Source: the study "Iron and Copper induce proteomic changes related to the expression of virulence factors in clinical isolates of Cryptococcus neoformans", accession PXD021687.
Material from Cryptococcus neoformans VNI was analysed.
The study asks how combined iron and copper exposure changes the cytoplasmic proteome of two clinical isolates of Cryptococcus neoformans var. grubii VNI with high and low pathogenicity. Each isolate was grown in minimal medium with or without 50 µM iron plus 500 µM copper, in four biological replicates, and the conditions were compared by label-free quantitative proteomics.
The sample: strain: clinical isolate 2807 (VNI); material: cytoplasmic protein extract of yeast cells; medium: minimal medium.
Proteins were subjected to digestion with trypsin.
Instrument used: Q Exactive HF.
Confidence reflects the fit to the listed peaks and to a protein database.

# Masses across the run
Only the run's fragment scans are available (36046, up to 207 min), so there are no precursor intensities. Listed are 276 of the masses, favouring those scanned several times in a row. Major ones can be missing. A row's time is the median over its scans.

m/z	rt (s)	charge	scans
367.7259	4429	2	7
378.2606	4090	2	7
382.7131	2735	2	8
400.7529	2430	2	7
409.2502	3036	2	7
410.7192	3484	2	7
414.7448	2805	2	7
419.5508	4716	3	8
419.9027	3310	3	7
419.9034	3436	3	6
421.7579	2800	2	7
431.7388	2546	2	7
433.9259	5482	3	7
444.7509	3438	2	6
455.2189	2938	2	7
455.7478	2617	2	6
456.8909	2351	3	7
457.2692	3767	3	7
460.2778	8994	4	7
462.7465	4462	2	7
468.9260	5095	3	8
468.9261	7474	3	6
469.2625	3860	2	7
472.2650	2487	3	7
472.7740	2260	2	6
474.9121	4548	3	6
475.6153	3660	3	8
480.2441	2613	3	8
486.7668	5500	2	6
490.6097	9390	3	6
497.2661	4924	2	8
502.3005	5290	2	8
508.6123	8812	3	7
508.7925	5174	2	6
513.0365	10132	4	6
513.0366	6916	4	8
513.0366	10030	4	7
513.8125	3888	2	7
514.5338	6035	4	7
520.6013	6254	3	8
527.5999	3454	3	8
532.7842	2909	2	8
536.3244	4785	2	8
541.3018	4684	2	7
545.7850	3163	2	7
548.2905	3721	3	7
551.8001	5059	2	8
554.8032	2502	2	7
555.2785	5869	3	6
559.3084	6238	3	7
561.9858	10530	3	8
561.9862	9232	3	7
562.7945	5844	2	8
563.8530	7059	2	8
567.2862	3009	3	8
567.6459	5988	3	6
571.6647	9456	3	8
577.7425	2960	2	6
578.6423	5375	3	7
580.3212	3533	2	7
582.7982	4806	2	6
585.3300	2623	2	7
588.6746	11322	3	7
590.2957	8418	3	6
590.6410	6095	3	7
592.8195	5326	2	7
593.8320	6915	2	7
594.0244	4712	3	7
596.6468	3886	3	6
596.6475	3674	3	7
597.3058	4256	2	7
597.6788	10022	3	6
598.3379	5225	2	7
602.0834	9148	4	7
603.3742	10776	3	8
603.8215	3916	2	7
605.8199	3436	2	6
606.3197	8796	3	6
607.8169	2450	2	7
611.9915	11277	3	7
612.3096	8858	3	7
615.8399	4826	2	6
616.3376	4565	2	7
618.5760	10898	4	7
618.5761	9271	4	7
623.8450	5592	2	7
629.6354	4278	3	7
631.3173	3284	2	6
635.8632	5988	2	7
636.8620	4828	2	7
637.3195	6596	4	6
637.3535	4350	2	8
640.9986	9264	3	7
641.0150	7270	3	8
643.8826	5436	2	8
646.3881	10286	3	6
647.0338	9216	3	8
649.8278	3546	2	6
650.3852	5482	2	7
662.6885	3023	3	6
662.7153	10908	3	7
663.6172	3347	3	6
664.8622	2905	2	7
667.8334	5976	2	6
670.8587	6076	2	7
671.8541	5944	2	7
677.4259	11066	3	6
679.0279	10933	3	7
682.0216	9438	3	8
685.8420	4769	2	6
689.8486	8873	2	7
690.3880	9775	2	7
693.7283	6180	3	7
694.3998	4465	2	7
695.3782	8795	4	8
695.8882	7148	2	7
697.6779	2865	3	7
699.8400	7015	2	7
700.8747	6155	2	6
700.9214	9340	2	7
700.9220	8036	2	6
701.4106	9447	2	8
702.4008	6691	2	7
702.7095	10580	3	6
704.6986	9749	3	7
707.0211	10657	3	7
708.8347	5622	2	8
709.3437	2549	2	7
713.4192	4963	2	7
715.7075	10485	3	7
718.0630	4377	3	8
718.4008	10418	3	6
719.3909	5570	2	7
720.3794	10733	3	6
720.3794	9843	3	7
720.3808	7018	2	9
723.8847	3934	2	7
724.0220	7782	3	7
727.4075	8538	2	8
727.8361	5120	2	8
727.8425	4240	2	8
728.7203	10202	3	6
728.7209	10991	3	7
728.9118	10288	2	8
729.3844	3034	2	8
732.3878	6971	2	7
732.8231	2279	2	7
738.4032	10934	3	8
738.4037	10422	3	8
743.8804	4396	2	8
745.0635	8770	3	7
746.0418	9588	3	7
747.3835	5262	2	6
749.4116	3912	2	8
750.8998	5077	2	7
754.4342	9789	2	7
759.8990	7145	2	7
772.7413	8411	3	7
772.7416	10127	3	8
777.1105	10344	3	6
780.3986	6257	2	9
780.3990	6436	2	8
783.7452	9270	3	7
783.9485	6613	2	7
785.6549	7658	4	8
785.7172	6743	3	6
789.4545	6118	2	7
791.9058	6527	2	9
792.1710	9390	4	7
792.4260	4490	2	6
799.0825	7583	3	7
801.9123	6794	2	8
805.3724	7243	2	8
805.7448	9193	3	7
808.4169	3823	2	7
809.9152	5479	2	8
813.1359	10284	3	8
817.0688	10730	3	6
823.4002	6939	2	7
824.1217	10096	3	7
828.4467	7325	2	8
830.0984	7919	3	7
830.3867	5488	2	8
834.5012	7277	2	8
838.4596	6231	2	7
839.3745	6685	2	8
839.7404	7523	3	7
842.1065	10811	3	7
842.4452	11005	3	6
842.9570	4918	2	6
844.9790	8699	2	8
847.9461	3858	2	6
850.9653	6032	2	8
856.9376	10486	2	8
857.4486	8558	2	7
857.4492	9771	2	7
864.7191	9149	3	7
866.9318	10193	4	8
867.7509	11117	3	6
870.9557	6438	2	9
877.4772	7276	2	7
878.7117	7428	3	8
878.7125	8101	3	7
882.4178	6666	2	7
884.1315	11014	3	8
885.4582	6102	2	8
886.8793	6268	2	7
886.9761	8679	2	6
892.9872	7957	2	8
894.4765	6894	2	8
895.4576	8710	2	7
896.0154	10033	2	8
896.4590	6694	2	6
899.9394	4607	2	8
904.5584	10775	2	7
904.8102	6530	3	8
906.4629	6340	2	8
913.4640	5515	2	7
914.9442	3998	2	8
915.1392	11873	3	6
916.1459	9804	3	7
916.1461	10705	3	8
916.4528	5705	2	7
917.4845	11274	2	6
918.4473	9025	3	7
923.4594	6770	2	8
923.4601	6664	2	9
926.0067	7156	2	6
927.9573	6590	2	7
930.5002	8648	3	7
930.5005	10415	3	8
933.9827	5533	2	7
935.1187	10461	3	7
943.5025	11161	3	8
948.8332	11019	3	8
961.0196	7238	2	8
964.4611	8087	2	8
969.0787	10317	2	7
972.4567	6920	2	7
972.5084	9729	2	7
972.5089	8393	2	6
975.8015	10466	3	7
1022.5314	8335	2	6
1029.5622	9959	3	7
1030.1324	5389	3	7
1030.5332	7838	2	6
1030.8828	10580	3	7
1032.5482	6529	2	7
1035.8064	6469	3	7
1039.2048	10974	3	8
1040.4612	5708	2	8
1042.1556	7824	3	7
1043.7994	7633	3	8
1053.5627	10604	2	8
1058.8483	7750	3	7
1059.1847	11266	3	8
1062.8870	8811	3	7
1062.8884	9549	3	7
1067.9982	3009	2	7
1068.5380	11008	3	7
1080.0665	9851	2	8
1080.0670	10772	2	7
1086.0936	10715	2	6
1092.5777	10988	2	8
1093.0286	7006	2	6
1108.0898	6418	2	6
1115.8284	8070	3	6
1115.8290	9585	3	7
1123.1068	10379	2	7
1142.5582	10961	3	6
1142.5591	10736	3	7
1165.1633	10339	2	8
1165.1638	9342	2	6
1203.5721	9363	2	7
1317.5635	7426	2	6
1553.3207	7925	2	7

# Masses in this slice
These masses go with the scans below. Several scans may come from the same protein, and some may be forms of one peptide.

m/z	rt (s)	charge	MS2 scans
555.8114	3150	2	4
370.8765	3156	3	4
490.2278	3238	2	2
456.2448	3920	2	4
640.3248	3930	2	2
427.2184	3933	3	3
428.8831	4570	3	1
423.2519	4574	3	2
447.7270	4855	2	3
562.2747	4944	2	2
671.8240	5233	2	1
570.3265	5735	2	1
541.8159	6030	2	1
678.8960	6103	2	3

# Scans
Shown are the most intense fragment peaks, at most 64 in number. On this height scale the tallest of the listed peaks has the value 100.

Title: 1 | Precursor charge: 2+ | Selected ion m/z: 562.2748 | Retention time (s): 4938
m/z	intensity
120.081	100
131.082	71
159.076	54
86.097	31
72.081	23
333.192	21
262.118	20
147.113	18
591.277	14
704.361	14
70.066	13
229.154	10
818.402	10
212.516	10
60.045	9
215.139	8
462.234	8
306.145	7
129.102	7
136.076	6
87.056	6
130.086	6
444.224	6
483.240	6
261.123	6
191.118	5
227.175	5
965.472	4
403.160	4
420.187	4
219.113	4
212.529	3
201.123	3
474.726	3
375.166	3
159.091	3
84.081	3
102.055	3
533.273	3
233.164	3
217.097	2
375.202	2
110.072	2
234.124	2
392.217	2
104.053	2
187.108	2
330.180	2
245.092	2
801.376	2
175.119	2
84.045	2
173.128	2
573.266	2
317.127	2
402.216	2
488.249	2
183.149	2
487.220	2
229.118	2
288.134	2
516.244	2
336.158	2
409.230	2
Interpretation: SAFNLEEWK 99%
From: Elongation factor 1-gamma (CNAG_00417, J9VLI9)
Interpreted peaks: 60.045 = a1, 84.045 = imm. E-H2O, 84.081 = imm. K-NH3, 86.097 = imm. L/I, 87.056 = imm. N, 102.055 = imm. E, 120.081 = imm. F, 129.102 = y1-H2O, 130.086 = y1-NH3, 131.082 = a2, 147.113 = y1, 159.076 = b2, 159.091 = imm. W, 191.118 = AF-CO internal, 219.113 = AF internal, 234.124 = FN-CO internal, 262.118 = FN internal, 288.134 = b3-H2O, 306.145 = b3, 333.192 = y2, 375.202 = FNL internal, 403.160 = b4-NH3, 420.187 = b4, 444.224 = y3-H2O, 462.234 = y3, 474.726 = y7-NH3^2+, 483.240 = y7^2+, 516.244 = b5-NH3, 533.273 = b5, 573.266 = y4-H2O, 591.277 = y4, 704.361 = y5, 801.376 = y6-NH3, 818.402 = y6, 965.472 = y7

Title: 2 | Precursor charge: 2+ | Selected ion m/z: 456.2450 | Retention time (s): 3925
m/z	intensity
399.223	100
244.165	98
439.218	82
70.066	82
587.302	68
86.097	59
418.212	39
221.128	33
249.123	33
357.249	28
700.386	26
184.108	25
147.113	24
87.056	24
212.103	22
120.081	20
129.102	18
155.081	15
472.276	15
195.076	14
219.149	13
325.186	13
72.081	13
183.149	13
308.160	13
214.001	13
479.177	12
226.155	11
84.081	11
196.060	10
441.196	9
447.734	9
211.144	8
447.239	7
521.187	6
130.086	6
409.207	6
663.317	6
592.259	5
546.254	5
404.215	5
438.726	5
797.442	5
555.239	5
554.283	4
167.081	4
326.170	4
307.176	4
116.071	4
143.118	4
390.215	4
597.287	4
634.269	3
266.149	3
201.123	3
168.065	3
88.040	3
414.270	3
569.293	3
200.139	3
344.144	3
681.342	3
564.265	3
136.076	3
Interpretation: NPLDDLPK 99%
From: Elongation factor 1-gamma (CNAG_00417, J9VLI9)
Interpreted peaks: 70.066 = imm. P, 84.081 = imm. K-NH3, 86.097 = imm. L/I, 87.056 = a1, 88.040 = imm. D, 129.102 = y1-H2O, 130.086 = y1-NH3, 147.113 = y1, 183.149 = PL-CO internal, 184.108 = a2, 195.076 = b2-NH3, 211.144 = PL internal, 212.103 = b2, 226.155 = y2-H2O, 244.165 = y2, 307.176 = b3-H2O, 308.160 = b3-NH3, 325.186 = b3, 326.170 = PLD internal, 344.144 = LDD internal, 357.249 = y3, 390.215 = y7-H2O^2+, 399.223 = y7^2+, 441.196 = PLDD internal, 447.239 = precursor-H2O^2+, 447.734 = precursor-NH3^2+, 472.276 = y4, 554.283 = PLDDL internal, 555.239 = b5, 569.293 = y5-H2O, 587.302 = y5, 700.386 = y6, 797.442 = y7

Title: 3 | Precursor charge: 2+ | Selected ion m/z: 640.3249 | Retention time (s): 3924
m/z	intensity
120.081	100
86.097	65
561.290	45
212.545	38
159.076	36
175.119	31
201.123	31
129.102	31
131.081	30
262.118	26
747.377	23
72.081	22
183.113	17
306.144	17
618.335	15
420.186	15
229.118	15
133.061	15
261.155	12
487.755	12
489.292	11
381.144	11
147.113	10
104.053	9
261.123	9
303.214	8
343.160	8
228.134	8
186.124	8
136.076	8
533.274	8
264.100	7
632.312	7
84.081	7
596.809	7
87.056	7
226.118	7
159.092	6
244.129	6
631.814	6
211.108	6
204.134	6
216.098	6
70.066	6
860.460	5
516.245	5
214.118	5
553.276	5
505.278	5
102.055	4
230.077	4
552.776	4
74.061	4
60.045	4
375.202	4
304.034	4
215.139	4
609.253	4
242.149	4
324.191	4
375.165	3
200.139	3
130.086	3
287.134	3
Against scan 1, the neutral mass is about 156.10 Da heavier. Shared peaks include scan 1's b2, b3, b4 and b5. Shifted by that mass: scan 1's y1 to 303.214 (y2 here), y2 to 489.292 (y3 here), y3 to 618.335 (y4 here), y4 to 747.377 (y5 here), y5 to 860.460 (y6 here).
Interpretation: SAFNLEEWKR 99%
From: Elongation factor 1-gamma (CNAG_00417, J9VLI9)
Interpreted peaks: 60.045 = a1, 84.081 = imm. K-NH3, 86.097 = imm. L/I, 87.056 = imm. N, 102.055 = imm. E, 120.081 = imm. F, 131.081 = a2, 159.076 = b2, 159.092 = imm. W, 175.119 = y1, 200.139 = NL-CO internal, 228.134 = NL internal, 262.118 = FN internal, 303.214 = y2, 306.144 = b3, 375.202 = FNL internal, 420.186 = b4, 487.755 = y7^2+, 489.292 = y3, 505.278 = a5, 516.245 = b5-NH3, 533.274 = b5, 552.776 = y8-NH3^2+, 553.276 = y8-NH3^2+ isotope, 561.290 = y8^2+, 596.809 = y9^2+, 618.335 = y4, 631.814 = precursor-NH3^2+, 632.312 = precursor-NH3^2+ isotope, 747.377 = y5, 860.460 = y6

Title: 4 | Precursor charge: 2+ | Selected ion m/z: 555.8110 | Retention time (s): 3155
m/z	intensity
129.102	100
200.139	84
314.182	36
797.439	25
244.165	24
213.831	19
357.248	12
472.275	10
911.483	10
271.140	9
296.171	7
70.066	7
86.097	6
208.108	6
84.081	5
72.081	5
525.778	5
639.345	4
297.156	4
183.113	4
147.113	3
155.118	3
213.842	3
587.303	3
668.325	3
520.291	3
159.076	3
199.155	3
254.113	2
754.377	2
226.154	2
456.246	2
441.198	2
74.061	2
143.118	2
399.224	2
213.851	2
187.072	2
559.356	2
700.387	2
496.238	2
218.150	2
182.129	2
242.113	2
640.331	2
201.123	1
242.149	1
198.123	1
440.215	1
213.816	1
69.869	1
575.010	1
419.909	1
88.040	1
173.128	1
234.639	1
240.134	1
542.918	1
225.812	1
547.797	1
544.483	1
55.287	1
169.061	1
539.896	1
Against scan 2, this peptide measures about 199.13 Da heavier. The peaks in common include that scan's y1, y2, y3, y4, y5, y6, y7 and y7^2+. Shifted by that mass: that scan's b5 to 754.377 (b7 here).
Interpretation: AKNPLDDLPK 99%
From: Elongation factor 1-gamma (CNAG_00417, J9VLI9)
Interpreted peaks: 70.066 = imm. P, 84.081 = imm. K-NH3, 86.097 = imm. L/I, 88.040 = imm. D, 129.102 = y1-H2O, 147.113 = y1, 182.129 = b2-H2O, 183.113 = b2-NH3, 200.139 = b2, 226.154 = y2-H2O, 244.165 = y2, 296.171 = b3-H2O, 297.156 = b3-NH3, 314.182 = b3, 357.248 = y3, 399.224 = y7^2+, 440.215 = NPLD internal, 441.198 = PLDD internal, 456.246 = y8^2+, 472.275 = y4, 520.291 = y9^2+, 587.303 = y5, 639.345 = b6, 700.387 = y6, 754.377 = b7, 797.439 = y7, 911.483 = y8

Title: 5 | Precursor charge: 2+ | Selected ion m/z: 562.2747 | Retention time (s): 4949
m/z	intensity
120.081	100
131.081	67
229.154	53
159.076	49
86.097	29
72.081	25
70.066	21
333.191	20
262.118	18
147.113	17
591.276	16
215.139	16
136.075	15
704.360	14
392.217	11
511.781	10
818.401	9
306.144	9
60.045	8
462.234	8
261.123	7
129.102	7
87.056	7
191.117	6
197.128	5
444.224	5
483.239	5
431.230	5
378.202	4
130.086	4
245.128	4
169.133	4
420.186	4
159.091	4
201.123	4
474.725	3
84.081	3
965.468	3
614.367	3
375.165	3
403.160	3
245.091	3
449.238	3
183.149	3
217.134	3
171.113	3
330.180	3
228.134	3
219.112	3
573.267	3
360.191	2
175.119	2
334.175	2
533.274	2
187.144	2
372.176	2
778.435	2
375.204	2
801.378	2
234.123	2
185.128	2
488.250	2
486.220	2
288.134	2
The same precursor as scan 1 and at about the same time. The peaks in common include scan 1's y1, y2, y3, y4, y5, y6, y7 and y7^2+.
Interpretation: SAFNLEEWK 99%
From: Elongation factor 1-gamma (CNAG_00417, J9VLI9)
Interpreted peaks: 60.045 = a1, 84.081 = imm. K-NH3, 86.097 = imm. L/I, 87.056 = imm. N, 120.081 = imm. F, 129.102 = y1-H2O, 130.086 = y1-NH3, 131.081 = a2, 147.113 = y1, 159.076 = b2, 159.091 = imm. W, 191.117 = AF-CO internal, 219.112 = AF internal, 228.134 = NL internal, 234.123 = FN-CO internal, 262.118 = FN internal, 288.134 = b3-H2O, 306.144 = b3, 333.191 = y2, 372.176 = LEE internal, 375.204 = FNL internal, 403.160 = b4-NH3, 420.186 = b4, 444.224 = y3-H2O, 462.234 = y3, 474.725 = y7-NH3^2+, 483.239 = y7^2+, 486.220 = NLEE internal, 533.274 = b5, 573.267 = y4-H2O, 591.276 = y4, 704.360 = y5, 801.378 = y6-NH3, 818.401 = y6, 965.468 = y7

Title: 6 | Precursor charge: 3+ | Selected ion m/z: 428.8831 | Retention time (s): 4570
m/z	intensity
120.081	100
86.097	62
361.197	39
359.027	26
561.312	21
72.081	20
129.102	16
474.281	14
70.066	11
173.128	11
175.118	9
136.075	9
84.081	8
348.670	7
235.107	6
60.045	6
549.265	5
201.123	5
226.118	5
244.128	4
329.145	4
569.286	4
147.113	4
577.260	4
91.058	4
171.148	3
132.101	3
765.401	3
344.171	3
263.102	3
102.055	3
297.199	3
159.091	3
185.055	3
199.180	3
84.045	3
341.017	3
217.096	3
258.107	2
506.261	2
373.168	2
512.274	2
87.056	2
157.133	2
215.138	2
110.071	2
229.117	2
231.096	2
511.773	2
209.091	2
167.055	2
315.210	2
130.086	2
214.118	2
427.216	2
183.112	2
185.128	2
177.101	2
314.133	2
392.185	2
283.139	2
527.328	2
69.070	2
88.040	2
Interpretation: FDKEGFSIWR 99%
From: Elongation factor 1-gamma (CNAG_00417, J9VLI9)
Interpreted peaks: 60.045 = imm. S, 84.045 = imm. E-H2O, 84.081 = imm. K-NH3, 86.097 = imm. L/I, 88.040 = imm. D, 102.055 = imm. E, 120.081 = imm. F, 159.091 = imm. W, 173.128 = SI-CO internal, 175.118 = y1, 183.112 = SI-H2O internal, 201.123 = SI internal, 235.107 = a2, 244.128 = DK internal, 263.102 = b2, 344.171 = y2-NH3, 361.197 = y2, 373.168 = DKE internal, 474.281 = y3, 511.773 = y8^2+, 512.274 = y8^2+ isotope, 549.265 = a5, 561.312 = y4, 569.286 = y9^2+, 577.260 = b5, 765.401 = y6

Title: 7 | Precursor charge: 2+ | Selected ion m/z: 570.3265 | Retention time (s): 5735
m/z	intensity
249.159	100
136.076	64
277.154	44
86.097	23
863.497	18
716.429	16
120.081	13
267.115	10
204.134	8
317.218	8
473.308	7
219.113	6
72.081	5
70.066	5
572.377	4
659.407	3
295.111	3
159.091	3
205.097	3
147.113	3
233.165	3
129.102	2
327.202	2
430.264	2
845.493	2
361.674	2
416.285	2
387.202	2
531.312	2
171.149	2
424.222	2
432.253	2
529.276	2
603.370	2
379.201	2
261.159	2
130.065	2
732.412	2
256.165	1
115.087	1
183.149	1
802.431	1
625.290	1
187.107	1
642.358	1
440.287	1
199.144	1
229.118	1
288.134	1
Interpretation: YLFGSVGVLGK 99%
From: Elongation factor 1-gamma (CNAG_00417, J9VLI9)
Interpreted peaks: 72.081 = imm. V, 86.097 = imm. L/I, 120.081 = imm. F, 129.102 = y1-H2O, 136.076 = imm. Y, 147.113 = y1, 187.107 = y2-NH3, 204.134 = y2, 205.097 = FG internal, 233.165 = LF-CO internal, 249.159 = a2, 256.165 = VGV internal, 261.159 = LF internal, 277.154 = b2, 317.218 = y3, 327.202 = GVLG internal, 416.285 = y4, 424.222 = b3, 432.253 = y9^2+, 473.308 = y5, 572.377 = y6, 659.407 = y7, 716.429 = y8, 845.493 = y9-H2O, 863.497 = y9

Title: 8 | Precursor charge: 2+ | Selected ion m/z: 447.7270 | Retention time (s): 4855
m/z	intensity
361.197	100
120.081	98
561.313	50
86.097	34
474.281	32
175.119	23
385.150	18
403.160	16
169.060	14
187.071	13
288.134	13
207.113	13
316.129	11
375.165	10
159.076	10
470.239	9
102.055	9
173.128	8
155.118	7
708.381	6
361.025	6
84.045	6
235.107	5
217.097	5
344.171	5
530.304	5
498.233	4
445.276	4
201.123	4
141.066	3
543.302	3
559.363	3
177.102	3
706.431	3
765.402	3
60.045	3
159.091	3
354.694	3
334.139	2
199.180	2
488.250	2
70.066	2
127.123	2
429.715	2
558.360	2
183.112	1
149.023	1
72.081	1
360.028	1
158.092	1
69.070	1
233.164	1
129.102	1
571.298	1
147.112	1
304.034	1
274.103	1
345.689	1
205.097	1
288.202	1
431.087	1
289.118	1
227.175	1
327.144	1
Against scan 6, the neutral mass is about 390.19 Da lighter. Shared peaks include scan 6's y1, y2, y3, y4 and y6. Moved by the same mass: scan 6's b5 to 187.071 (b2 here).
Interpretation: EGFSIWR 99%
From: Elongation factor 1-gamma (CNAG_00417, J9VLI9)
Interpreted peaks: 60.045 = imm. S, 84.045 = imm. E-H2O, 86.097 = imm. L/I, 102.055 = a1, 120.081 = imm. F, 158.092 = y1-NH3, 159.076 = a2, 159.091 = imm. W, 169.060 = b2-H2O, 173.128 = SI-CO internal, 175.119 = y1, 177.102 = GF-CO internal, 183.112 = SI-H2O internal, 187.071 = b2, 201.123 = SI internal, 205.097 = GF internal, 207.113 = FS-CO internal, 217.097 = FS-H2O internal, 235.107 = FS internal, 316.129 = b3-H2O, 334.139 = b3, 344.171 = y2-NH3, 345.689 = y5-H2O^2+, 354.694 = y5^2+, 361.197 = y2, 403.160 = b4-H2O, 474.281 = y3, 543.302 = y4-H2O, 561.313 = y4, 708.381 = y5, 765.402 = y6

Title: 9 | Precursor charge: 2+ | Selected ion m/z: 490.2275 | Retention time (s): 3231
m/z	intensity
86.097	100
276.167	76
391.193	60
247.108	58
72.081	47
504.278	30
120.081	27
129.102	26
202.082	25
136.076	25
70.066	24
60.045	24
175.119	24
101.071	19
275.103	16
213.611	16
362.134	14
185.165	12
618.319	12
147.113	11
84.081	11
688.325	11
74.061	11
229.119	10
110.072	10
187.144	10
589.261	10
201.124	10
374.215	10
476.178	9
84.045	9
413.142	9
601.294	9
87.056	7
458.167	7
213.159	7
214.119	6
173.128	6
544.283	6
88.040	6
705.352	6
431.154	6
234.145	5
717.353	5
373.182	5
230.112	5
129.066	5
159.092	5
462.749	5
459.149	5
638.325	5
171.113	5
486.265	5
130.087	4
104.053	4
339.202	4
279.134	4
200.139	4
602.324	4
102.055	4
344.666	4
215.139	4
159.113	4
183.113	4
Interpretation: [Gln->pyro-Glu]-QYSNLDTR 99%
From: Elongation factor 1-gamma (CNAG_00417, J9VLI9)
Interpreted peaks: 60.045 = imm. S, 74.061 = imm. T, 84.045 = a1, 86.097 = imm. L/I, 87.056 = imm. N, 88.040 = imm. D, 101.071 = imm. Q, 136.076 = imm. Y, 175.119 = y1, 201.124 = LD-CO internal, 202.082 = SN internal, 229.119 = LD internal, 247.108 = a2, 275.103 = b2, 276.167 = y2, 344.666 = y6-NH3^2+, 362.134 = b3, 373.182 = y3-H2O, 391.193 = y3, 458.167 = b4-H2O, 459.149 = b4-NH3, 476.178 = b4, 486.265 = y4-H2O, 504.278 = y4, 589.261 = b5, 601.294 = y5-NH3, 618.319 = y5, 688.325 = y6-NH3, 705.352 = y6
Likely co-fragmented peptide: THLQSALDLDAQR/3 at m/z 489.92, with 374.215 = y3, 602.324 = y5, 638.325 = b6, 717.353 = y6

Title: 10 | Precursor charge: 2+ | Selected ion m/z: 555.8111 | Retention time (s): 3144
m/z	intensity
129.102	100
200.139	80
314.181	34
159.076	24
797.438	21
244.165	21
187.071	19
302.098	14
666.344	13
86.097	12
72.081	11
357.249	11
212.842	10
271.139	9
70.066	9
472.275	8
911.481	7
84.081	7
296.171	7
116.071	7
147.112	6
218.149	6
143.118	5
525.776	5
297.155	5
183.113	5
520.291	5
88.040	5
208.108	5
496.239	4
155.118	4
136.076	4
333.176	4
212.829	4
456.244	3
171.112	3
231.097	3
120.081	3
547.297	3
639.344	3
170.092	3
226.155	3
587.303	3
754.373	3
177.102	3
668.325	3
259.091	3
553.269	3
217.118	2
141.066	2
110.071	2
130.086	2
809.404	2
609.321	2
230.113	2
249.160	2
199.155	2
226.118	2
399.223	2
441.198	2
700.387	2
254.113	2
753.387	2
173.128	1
The same precursor as scan 4 and at about the same time. The peaks in common include that scan's y4, y5, y6, y7, y7^2+, y8, y8^2+ and y9^2+.
Interpretation: AKNPLDDLPK 99%
From: Elongation factor 1-gamma (CNAG_00417, J9VLI9)
Interpreted peaks: 70.066 = imm. P, 84.081 = imm. K-NH3, 86.097 = imm. L/I, 88.040 = imm. D, 129.102 = y1-H2O, 130.086 = y1-NH3, 147.112 = y1, 183.113 = b2-NH3, 200.139 = b2, 226.155 = y2-H2O, 244.165 = y2, 296.171 = b3-H2O, 297.155 = b3-NH3, 314.181 = b3, 357.249 = y3, 399.223 = y7^2+, 441.198 = PLDD internal, 456.244 = y8^2+, 472.275 = y4, 520.291 = y9^2+, 547.297 = precursor-NH3^2+, 587.303 = y5, 639.344 = b6, 700.387 = y6, 754.373 = b7, 797.438 = y7, 911.481 = y8

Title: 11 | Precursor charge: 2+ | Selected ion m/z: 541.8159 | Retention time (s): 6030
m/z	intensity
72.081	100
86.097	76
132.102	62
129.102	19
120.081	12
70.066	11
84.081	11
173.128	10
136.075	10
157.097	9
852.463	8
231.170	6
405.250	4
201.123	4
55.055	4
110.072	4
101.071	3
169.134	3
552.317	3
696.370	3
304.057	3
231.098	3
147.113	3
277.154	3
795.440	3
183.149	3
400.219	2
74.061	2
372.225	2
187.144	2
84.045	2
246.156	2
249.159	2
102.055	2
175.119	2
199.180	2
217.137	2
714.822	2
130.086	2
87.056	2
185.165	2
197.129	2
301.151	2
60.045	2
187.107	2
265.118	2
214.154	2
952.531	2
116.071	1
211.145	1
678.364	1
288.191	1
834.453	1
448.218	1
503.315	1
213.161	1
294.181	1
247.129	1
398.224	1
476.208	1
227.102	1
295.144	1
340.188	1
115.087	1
Interpretation: KYLFGSVGVL 99%
From: Elongation factor 1-gamma (CNAG_00417, J9VLI9)
Interpreted peaks: 60.045 = imm. S, 72.081 = imm. V, 84.081 = imm. K-NH3, 86.097 = imm. L/I, 120.081 = imm. F, 129.102 = VG-CO internal, 132.102 = y1, 136.075 = imm. Y, 157.097 = VG internal, 187.107 = SV internal, 213.161 = y2-H2O, 231.170 = y2, 249.159 = YL-CO internal, 277.154 = YL internal, 288.191 = y3, 301.151 = GSVG internal, 398.224 = b7^2+, 405.250 = b3, 552.317 = b4, 678.364 = b6-H2O, 696.370 = b6, 795.440 = b7, 834.453 = b8-H2O, 852.463 = b8

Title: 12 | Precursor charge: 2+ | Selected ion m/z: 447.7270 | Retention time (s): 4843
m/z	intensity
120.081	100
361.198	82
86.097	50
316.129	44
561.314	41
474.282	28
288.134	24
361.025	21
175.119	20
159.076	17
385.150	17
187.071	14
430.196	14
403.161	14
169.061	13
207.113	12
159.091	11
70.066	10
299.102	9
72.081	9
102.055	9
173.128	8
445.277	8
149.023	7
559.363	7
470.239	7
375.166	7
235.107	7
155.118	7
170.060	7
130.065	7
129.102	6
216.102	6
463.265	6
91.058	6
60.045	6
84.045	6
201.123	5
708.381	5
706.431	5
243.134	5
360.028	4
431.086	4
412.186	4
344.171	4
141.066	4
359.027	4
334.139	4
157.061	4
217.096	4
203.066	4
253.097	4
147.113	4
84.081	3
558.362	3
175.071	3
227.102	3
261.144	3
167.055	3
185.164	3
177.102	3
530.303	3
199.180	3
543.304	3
Same precursor as scan 8 and at about the same time. The peaks in common include that scan's b2, b3, y1, y2, y3, y4 and y5.
Interpretation: EGFSIWR 99%
From: Elongation factor 1-gamma (CNAG_00417, J9VLI9)
Interpreted peaks: 60.045 = imm. S, 84.045 = imm. E-H2O, 86.097 = imm. L/I, 102.055 = a1, 120.081 = imm. F, 159.076 = a2, 159.091 = imm. W, 169.061 = b2-H2O, 173.128 = SI-CO internal, 175.119 = y1, 187.071 = b2, 201.123 = SI internal, 207.113 = FS-CO internal, 217.096 = FS-H2O internal, 235.107 = FS internal, 316.129 = b3-H2O, 334.139 = b3, 344.171 = y2-NH3, 361.198 = y2, 403.161 = b4-H2O, 474.282 = y3, 543.304 = y4-H2O, 561.314 = y4, 708.381 = y5

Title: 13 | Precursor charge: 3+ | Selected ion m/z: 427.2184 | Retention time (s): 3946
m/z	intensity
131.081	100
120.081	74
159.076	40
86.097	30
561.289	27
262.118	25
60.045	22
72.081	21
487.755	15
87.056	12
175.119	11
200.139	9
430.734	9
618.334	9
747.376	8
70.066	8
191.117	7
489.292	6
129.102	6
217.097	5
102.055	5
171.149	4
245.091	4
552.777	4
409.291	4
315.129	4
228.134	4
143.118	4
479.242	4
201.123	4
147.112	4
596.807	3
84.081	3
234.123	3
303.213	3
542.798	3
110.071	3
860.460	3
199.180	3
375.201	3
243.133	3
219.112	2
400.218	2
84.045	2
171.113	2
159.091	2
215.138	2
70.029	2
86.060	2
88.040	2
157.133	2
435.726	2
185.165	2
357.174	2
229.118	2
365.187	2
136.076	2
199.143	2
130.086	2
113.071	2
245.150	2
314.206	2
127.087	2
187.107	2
Same neutral mass as scan 3, at another charge and at about the same time. Shared peaks include scan 3's y2, y3, y4, y5, y6, y7^2+, y8^2+ and y9^2+.
Interpretation: SAFNLEEWKR 99%
From: Elongation factor 1-gamma (CNAG_00417, J9VLI9)
Interpreted peaks: 60.045 = a1, 84.045 = imm. E-H2O, 84.081 = imm. K-NH3, 86.097 = imm. L/I, 87.056 = imm. N, 102.055 = imm. E, 120.081 = imm. F, 131.081 = a2, 159.076 = b2, 159.091 = imm. W, 175.119 = y1, 191.117 = AF-CO internal, 200.139 = NL-CO internal, 215.138 = LE-CO internal, 219.112 = AF internal, 228.134 = NL internal, 234.123 = FN-CO internal, 243.133 = LE internal, 245.150 = y3^2+, 262.118 = FN internal, 303.213 = y2, 357.174 = NLE internal, 365.187 = y5-H2O^2+, 375.201 = FNL internal, 430.734 = y6^2+, 479.242 = y7-NH3^2+, 487.755 = y7^2+, 489.292 = y3, 552.777 = y8-NH3^2+, 561.289 = y8^2+, 596.807 = y9^2+, 618.334 = y4, 747.376 = y5, 860.460 = y6

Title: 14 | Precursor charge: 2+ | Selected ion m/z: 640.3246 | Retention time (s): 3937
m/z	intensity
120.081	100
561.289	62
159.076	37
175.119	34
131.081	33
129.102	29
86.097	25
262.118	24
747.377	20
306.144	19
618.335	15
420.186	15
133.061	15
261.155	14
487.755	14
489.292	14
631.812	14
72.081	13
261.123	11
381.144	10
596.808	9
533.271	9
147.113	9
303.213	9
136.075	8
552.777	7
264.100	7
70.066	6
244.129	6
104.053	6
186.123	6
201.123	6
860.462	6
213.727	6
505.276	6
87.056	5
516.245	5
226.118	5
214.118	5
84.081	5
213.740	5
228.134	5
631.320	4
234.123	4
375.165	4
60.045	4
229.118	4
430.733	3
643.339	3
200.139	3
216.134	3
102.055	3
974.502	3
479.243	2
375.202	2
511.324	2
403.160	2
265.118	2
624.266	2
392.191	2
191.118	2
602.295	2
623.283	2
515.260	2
The same precursor as scan 3 and at about the same time. The peaks in common include that scan's y2, y3, y4, y5, y6, y7^2+, y8^2+ and y9^2+.
Interpretation: SAFNLEEWKR 99%
From: Elongation factor 1-gamma (CNAG_00417, J9VLI9)
Interpreted peaks: 60.045 = a1, 84.081 = imm. K-NH3, 86.097 = imm. L/I, 87.056 = imm. N, 102.055 = imm. E, 120.081 = imm. F, 131.081 = a2, 159.076 = b2, 175.119 = y1, 200.139 = NL-CO internal, 228.134 = NL internal, 234.123 = FN-CO internal, 262.118 = FN internal, 303.213 = y2, 306.144 = b3, 375.202 = FNL internal, 392.191 = a4, 403.160 = b4-NH3, 420.186 = b4, 430.733 = y6^2+, 479.243 = y7-NH3^2+, 487.755 = y7^2+, 489.292 = y3, 505.276 = a5, 515.260 = b5-H2O, 516.245 = b5-NH3, 533.271 = b5, 552.777 = y8-NH3^2+, 561.289 = y8^2+, 596.808 = y9^2+, 618.335 = y4, 631.320 = precursor-H2O^2+, 631.812 = precursor-NH3^2+, 747.377 = y5, 860.462 = y6, 974.502 = y7

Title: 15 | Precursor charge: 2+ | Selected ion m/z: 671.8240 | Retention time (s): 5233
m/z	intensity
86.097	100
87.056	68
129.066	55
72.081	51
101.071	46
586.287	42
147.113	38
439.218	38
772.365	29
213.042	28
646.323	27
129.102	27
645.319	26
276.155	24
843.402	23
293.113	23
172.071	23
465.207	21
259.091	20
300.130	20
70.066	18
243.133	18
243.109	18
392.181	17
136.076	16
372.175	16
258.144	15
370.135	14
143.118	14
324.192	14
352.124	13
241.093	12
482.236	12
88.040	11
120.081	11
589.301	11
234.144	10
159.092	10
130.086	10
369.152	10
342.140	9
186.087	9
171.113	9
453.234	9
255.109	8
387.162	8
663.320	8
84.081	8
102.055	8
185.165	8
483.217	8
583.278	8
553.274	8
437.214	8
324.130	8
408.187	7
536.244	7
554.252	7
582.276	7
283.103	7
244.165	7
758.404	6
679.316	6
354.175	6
Interpretation: GANGSLAWFYEK 99%
From: Elongation factor 1-gamma (CNAG_00417, J9VLI9)
Interpreted peaks: 84.081 = imm. K-NH3, 86.097 = imm. L/I, 87.056 = imm. N, 101.071 = a2, 102.055 = imm. E, 120.081 = imm. F, 129.066 = b2, 129.102 = y1-H2O, 130.086 = y1-NH3, 136.076 = imm. Y, 147.113 = y1, 159.092 = imm. W, 172.071 = NG internal, 186.087 = AN internal, 243.109 = b3, 258.144 = y2-H2O, 276.155 = y2, 283.103 = b4-NH3, 293.113 = YE internal, 300.130 = b4, 369.152 = b5-H2O, 370.135 = b5-NH3, 387.162 = b5, 439.218 = y3, 482.236 = b6-H2O, 483.217 = b6-NH3, 553.274 = b7-H2O, 554.252 = b7-NH3, 586.287 = y4, 772.365 = y5, 843.402 = y6

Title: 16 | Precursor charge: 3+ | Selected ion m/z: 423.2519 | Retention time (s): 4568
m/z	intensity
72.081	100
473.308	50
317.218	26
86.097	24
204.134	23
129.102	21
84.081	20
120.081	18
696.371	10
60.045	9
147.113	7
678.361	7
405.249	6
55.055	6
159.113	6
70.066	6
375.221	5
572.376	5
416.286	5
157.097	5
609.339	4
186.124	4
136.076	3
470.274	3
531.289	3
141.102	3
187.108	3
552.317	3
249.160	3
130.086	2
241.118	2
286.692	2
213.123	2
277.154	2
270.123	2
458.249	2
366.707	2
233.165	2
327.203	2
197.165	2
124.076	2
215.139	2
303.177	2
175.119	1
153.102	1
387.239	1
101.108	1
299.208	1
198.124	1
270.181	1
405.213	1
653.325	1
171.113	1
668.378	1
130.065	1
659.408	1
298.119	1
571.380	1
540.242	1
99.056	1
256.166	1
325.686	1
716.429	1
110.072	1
Against scan 7, the neutral mass is about 128.10 Da heavier. Shared peaks include scan 7's y1, y2, y3, y4, y5, y6, y7 and y8. Shifted by that mass: that scan's b2 to 405.249 (b3 here), b3 to 552.317 (b4 here).
Interpretation: KYLFGSVGVLGK 99%
From: Elongation factor 1-gamma (CNAG_00417, J9VLI9)
Interpreted peaks: 60.045 = imm. S, 72.081 = imm. V, 84.081 = imm. K-NH3, 86.097 = imm. L/I, 101.108 = a1, 120.081 = imm. F, 129.102 = y1-H2O, 130.086 = y1-NH3, 136.076 = imm. Y, 147.113 = y1, 157.097 = VG internal, 159.113 = y3^2+, 171.113 = LG internal, 186.124 = y2-H2O, 187.108 = y2-NH3, 204.134 = y2, 249.160 = YL-CO internal, 256.166 = VGV internal, 270.181 = GVL internal, 277.154 = YL internal, 286.692 = y6^2+, 299.208 = y3-H2O, 317.218 = y3, 327.203 = GVLG internal, 387.239 = b3-H2O, 405.213 = LFGS internal, 405.249 = b3, 416.286 = y4, 473.308 = y5, 552.317 = b4, 572.376 = y6, 609.339 = b5, 659.408 = y7, 668.378 = a6, 678.361 = b6-H2O, 696.371 = b6, 716.429 = y8

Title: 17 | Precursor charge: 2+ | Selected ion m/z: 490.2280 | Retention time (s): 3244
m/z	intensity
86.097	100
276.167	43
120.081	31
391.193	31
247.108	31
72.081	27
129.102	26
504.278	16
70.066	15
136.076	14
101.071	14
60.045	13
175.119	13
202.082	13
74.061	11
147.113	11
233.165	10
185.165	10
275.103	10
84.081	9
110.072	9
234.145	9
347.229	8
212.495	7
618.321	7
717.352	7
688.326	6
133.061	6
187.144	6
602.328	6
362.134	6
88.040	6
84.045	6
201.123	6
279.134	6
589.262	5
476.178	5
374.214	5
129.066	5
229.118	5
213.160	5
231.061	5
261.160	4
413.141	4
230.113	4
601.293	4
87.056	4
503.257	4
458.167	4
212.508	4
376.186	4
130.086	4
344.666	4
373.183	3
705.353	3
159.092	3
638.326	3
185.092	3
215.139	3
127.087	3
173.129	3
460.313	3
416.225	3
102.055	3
Same precursor as scan 9 and at about the same time. Shared peaks include scan 9's b4, b5, y1, y2, y3, y4, y5 and y6.
Interpretation: [Gln->pyro-Glu]-QYSNLDTR 99%
From: Elongation factor 1-gamma (CNAG_00417, J9VLI9)
Interpreted peaks: 60.045 = imm. S, 74.061 = imm. T, 84.045 = a1, 86.097 = imm. L/I, 87.056 = imm. N, 88.040 = imm. D, 101.071 = imm. Q, 136.076 = imm. Y, 175.119 = y1, 201.123 = LD-CO internal, 202.082 = SN internal, 229.118 = LD internal, 247.108 = a2, 275.103 = b2, 276.167 = y2, 344.666 = y6-NH3^2+, 362.134 = b3, 373.183 = y3-H2O, 391.193 = y3, 458.167 = b4-H2O, 476.178 = b4, 504.278 = y4, 589.262 = b5, 601.293 = y5-NH3, 618.321 = y5, 688.326 = y6-NH3, 705.353 = y6
Likely co-fragmented peptide: THLQSALDLDAQR/3 at m/z 489.92, with 374.214 = y3, 602.328 = y5, 638.326 = b6, 717.352 = y6

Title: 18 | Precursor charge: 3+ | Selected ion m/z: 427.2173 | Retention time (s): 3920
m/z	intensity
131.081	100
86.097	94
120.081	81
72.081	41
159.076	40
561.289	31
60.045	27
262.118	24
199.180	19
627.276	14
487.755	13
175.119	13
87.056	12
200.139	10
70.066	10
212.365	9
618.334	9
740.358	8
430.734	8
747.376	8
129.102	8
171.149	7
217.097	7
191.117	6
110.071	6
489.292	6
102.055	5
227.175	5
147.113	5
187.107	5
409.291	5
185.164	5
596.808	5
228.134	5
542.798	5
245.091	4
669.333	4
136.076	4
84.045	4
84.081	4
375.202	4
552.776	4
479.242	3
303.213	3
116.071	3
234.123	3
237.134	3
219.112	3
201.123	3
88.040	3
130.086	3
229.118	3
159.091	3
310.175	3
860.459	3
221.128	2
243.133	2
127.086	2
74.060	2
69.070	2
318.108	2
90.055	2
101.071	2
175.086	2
The same precursor as scan 13 and at about the same time. Recurring here: scan 13's y3, y4, y5, y6, y6^2+, y7^2+, y8^2+ and y9^2+.
Interpretation: SAFNLEEWKR 99%
From: Elongation factor 1-gamma (CNAG_00417, J9VLI9)
Interpreted peaks: 60.045 = a1, 84.045 = imm. E-H2O, 84.081 = imm. K-NH3, 86.097 = imm. L/I, 87.056 = imm. N, 102.055 = imm. E, 120.081 = imm. F, 131.081 = a2, 159.076 = b2, 159.091 = imm. W, 175.119 = y1, 191.117 = AF-CO internal, 200.139 = NL-CO internal, 219.112 = AF internal, 228.134 = NL internal, 234.123 = FN-CO internal, 243.133 = LE internal, 262.118 = FN internal, 303.213 = y2, 375.202 = FNL internal, 430.734 = y6^2+, 479.242 = y7-NH3^2+, 487.755 = y7^2+, 489.292 = y3, 552.776 = y8-NH3^2+, 561.289 = y8^2+, 596.808 = y9^2+, 618.334 = y4, 747.376 = y5, 860.459 = y6

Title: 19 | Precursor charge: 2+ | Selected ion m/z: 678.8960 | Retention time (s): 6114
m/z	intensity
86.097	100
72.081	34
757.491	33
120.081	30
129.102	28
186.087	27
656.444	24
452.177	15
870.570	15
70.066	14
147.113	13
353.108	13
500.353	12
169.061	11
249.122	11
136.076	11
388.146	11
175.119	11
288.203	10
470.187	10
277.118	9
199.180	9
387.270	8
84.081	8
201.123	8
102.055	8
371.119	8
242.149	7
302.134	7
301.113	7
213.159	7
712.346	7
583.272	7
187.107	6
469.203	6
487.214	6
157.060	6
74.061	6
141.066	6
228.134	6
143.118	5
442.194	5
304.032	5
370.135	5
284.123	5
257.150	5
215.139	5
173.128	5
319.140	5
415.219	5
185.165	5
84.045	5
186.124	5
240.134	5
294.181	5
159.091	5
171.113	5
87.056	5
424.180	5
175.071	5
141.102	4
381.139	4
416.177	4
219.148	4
Interpretation: ANDSVITGVLVLR 99%
From: Elongation factor 1-gamma (CNAG_00417, J9VLI9)
Interpreted peaks: 72.081 = imm. V, 74.061 = imm. T, 86.097 = imm. L/I, 87.056 = imm. N, 169.061 = b2-NH3, 175.119 = y1, 185.165 = VI-CO internal, 186.087 = b2, 187.107 = SV internal, 213.159 = VI internal, 215.139 = IT internal, 284.123 = DSV-H2O internal, 288.203 = y2, 301.113 = b3, 302.134 = DSV internal, 370.135 = b4-H2O, 371.119 = b4-NH3, 387.270 = y3, 388.146 = b4, 415.219 = DSVI internal, 416.177 = NDSV internal, 469.203 = b5-H2O, 470.187 = b5-NH3, 487.214 = b5, 500.353 = y4, 583.272 = b6-NH3, 656.444 = y6, 757.491 = y7, 870.570 = y8

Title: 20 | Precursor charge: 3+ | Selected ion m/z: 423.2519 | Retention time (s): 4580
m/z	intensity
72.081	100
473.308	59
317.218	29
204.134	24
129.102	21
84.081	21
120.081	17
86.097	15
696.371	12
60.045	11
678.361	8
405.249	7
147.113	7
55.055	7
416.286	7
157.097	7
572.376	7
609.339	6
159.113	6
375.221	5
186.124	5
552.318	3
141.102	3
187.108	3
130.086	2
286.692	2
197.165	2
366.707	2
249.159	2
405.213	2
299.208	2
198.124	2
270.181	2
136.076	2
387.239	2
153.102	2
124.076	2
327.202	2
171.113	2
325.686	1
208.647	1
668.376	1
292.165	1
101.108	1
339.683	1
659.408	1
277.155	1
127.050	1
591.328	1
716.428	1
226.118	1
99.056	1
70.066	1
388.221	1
Same precursor as scan 16 and at about the same time. The peaks in common include that scan's y3, y3^2+, y4, y5, y6, y6^2+, y7 and y8.
Interpretation: KYLFGSVGVLGK 99%
From: Elongation factor 1-gamma (CNAG_00417, J9VLI9)
Interpreted peaks: 60.045 = imm. S, 72.081 = imm. V, 84.081 = imm. K-NH3, 86.097 = imm. L/I, 101.108 = a1, 120.081 = imm. F, 129.102 = y1-H2O, 130.086 = y1-NH3, 136.076 = imm. Y, 147.113 = y1, 157.097 = VG internal, 159.113 = y3^2+, 171.113 = LG internal, 186.124 = y2-H2O, 187.108 = y2-NH3, 204.134 = y2, 208.647 = y4^2+, 249.159 = YL-CO internal, 270.181 = GVL internal, 277.155 = YL internal, 286.692 = y6^2+, 292.165 = b2, 299.208 = y3-H2O, 317.218 = y3, 327.202 = GVLG internal, 339.683 = b6-H2O^2+, 387.239 = b3-H2O, 388.221 = b3-NH3, 405.213 = LFGS internal, 405.249 = b3, 416.286 = y4, 473.308 = y5, 552.318 = b4, 572.376 = y6, 591.328 = b5-H2O, 609.339 = b5, 659.408 = y7, 668.376 = a6, 678.361 = b6-H2O, 696.371 = b6, 716.428 = y8

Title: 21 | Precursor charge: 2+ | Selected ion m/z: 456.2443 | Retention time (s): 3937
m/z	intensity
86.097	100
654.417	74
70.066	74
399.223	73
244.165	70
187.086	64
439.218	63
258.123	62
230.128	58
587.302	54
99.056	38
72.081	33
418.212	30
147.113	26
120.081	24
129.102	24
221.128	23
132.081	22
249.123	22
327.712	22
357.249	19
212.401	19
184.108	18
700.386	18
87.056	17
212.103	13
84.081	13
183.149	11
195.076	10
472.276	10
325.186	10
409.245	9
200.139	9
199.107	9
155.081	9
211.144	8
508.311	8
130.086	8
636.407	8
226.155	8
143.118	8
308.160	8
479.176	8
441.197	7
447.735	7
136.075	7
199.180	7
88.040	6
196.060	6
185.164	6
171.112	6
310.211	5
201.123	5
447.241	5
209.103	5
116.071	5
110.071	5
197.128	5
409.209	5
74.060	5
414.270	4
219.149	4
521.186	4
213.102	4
The same precursor as scan 2 and at about the same time. The peaks in common include that scan's b3, y1, y2, y3, y4, y5, y6 and y7^2+.
Interpretation: NPLDDLPK 99%
From: Elongation factor 1-gamma (CNAG_00417, J9VLI9)
Interpreted peaks: 70.066 = imm. P, 84.081 = imm. K-NH3, 86.097 = imm. L/I, 87.056 = a1, 88.040 = imm. D, 129.102 = y1-H2O, 130.086 = y1-NH3, 147.113 = y1, 183.149 = PL-CO internal, 184.108 = a2, 195.076 = b2-NH3, 211.144 = PL internal, 212.103 = b2, 226.155 = y2-H2O, 244.165 = y2, 308.160 = b3-NH3, 325.186 = b3, 357.249 = y3, 399.223 = y7^2+, 441.197 = PLDD internal, 447.241 = precursor-H2O^2+, 447.735 = precursor-NH3^2+, 472.276 = y4, 587.302 = y5, 700.386 = y6

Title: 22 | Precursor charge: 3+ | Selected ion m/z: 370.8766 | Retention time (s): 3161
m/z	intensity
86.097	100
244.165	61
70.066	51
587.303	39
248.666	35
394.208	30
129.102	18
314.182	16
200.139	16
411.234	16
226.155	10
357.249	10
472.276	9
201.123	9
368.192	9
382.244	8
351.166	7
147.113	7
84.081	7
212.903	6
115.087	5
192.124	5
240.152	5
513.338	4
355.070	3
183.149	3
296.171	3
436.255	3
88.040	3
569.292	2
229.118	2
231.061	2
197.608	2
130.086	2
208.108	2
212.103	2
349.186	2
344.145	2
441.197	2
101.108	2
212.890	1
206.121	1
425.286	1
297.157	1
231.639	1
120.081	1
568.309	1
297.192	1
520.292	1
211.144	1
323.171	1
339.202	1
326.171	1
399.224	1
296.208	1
The same neutral mass as scan 10, at another charge and at about the same time. The peaks in common include scan 10's b3, y1, y2, y3, y4, y5, y7^2+ and y9^2+.
Interpretation: AKNPLDDLPK 99%
From: Elongation factor 1-gamma (CNAG_00417, J9VLI9)
Interpreted peaks: 70.066 = imm. P, 84.081 = imm. K-NH3, 86.097 = imm. L/I, 88.040 = imm. D, 101.108 = imm. K, 129.102 = y1-H2O, 130.086 = y1-NH3, 147.113 = y1, 183.149 = PL-CO internal, 197.608 = b4-NH3^2+, 200.139 = b2, 201.123 = LD-CO internal, 206.121 = b4^2+, 211.144 = PL internal, 212.103 = NP internal, 226.155 = y2-H2O, 229.118 = LD internal, 231.061 = DD internal, 244.165 = y2, 296.171 = b3-H2O, 297.157 = b3-NH3, 314.182 = b3, 326.171 = PLD internal, 344.145 = LDD internal, 357.249 = y3, 394.208 = b4-NH3, 399.224 = y7^2+, 411.234 = b4, 441.197 = PLDD internal, 472.276 = y4, 520.292 = y9^2+, 569.292 = y5-H2O, 587.303 = y5

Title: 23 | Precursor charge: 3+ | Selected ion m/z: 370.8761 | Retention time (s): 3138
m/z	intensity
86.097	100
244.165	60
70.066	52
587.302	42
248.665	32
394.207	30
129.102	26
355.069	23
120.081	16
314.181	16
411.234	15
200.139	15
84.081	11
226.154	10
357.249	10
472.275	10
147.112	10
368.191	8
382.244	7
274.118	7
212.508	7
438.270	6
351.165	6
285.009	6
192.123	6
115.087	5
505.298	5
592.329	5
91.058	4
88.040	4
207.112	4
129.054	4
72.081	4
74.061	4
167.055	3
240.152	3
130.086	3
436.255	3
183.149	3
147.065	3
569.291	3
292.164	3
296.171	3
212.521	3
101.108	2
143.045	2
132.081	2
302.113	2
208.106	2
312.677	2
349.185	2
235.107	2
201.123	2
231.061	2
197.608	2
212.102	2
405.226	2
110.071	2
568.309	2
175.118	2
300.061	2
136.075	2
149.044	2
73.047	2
Same neutral mass as scan 4, at another charge and at about the same time. The peaks in common include that scan's b2, b3, y1, y2, y3, y4 and y5.
Interpretation: AKNPLDDLPK 99%
From: Elongation factor 1-gamma (CNAG_00417, J9VLI9)
Interpreted peaks: 70.066 = imm. P, 74.061 = y1^2+, 84.081 = imm. K-NH3, 86.097 = imm. L/I, 88.040 = imm. D, 101.108 = imm. K, 129.102 = y1-H2O, 130.086 = y1-NH3, 147.112 = y1, 197.608 = b4-NH3^2+, 200.139 = b2, 212.102 = NP internal, 226.154 = y2-H2O, 231.061 = DD internal, 244.165 = y2, 296.171 = b3-H2O, 314.181 = b3, 357.249 = y3, 394.207 = b4-NH3, 411.234 = b4, 472.275 = y4, 569.291 = y5-H2O, 587.302 = y5

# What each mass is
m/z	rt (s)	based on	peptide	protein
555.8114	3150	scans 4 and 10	AKNPLDDLPK	Elongation factor 1-gamma (J9VLI9)
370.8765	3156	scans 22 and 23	AKNPLDDLPK	Elongation factor 1-gamma (J9VLI9)
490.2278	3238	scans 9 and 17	[Gln->pyro-Glu]-QYSNLDTR	Elongation factor 1-gamma (J9VLI9)
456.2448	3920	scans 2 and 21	NPLDDLPK	Elongation factor 1-gamma (J9VLI9)
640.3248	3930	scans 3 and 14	SAFNLEEWKR	Elongation factor 1-gamma (J9VLI9)
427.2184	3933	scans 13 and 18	SAFNLEEWKR	Elongation factor 1-gamma (J9VLI9)
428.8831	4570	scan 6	FDKEGFSIWR	Elongation factor 1-gamma (J9VLI9)
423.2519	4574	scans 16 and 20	KYLFGSVGVLGK	Elongation factor 1-gamma (J9VLI9)
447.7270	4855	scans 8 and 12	EGFSIWR	Elongation factor 1-gamma (J9VLI9)
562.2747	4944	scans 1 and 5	SAFNLEEWK	Elongation factor 1-gamma (J9VLI9)
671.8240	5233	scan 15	GANGSLAWFYEK	Elongation factor 1-gamma (J9VLI9)
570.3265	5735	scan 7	YLFGSVGVLGK	Elongation factor 1-gamma (J9VLI9)
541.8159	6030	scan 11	KYLFGSVGVL	Elongation factor 1-gamma (J9VLI9)
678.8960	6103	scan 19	ANDSVITGVLVLR	Elongation factor 1-gamma (J9VLI9)

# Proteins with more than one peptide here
- Scans 1, 2, 3, 4, 5, 6, 7, 8, 9, 10, 11, 12, 13, 14, 15, 16, 17, 18, 19, 20, 21, 22 and 23: 12 peptides of Elongation factor 1-gamma (CNAG_00417, J9VLI9). These scans cover residues 260-309 and 340-364 of its 419 residues.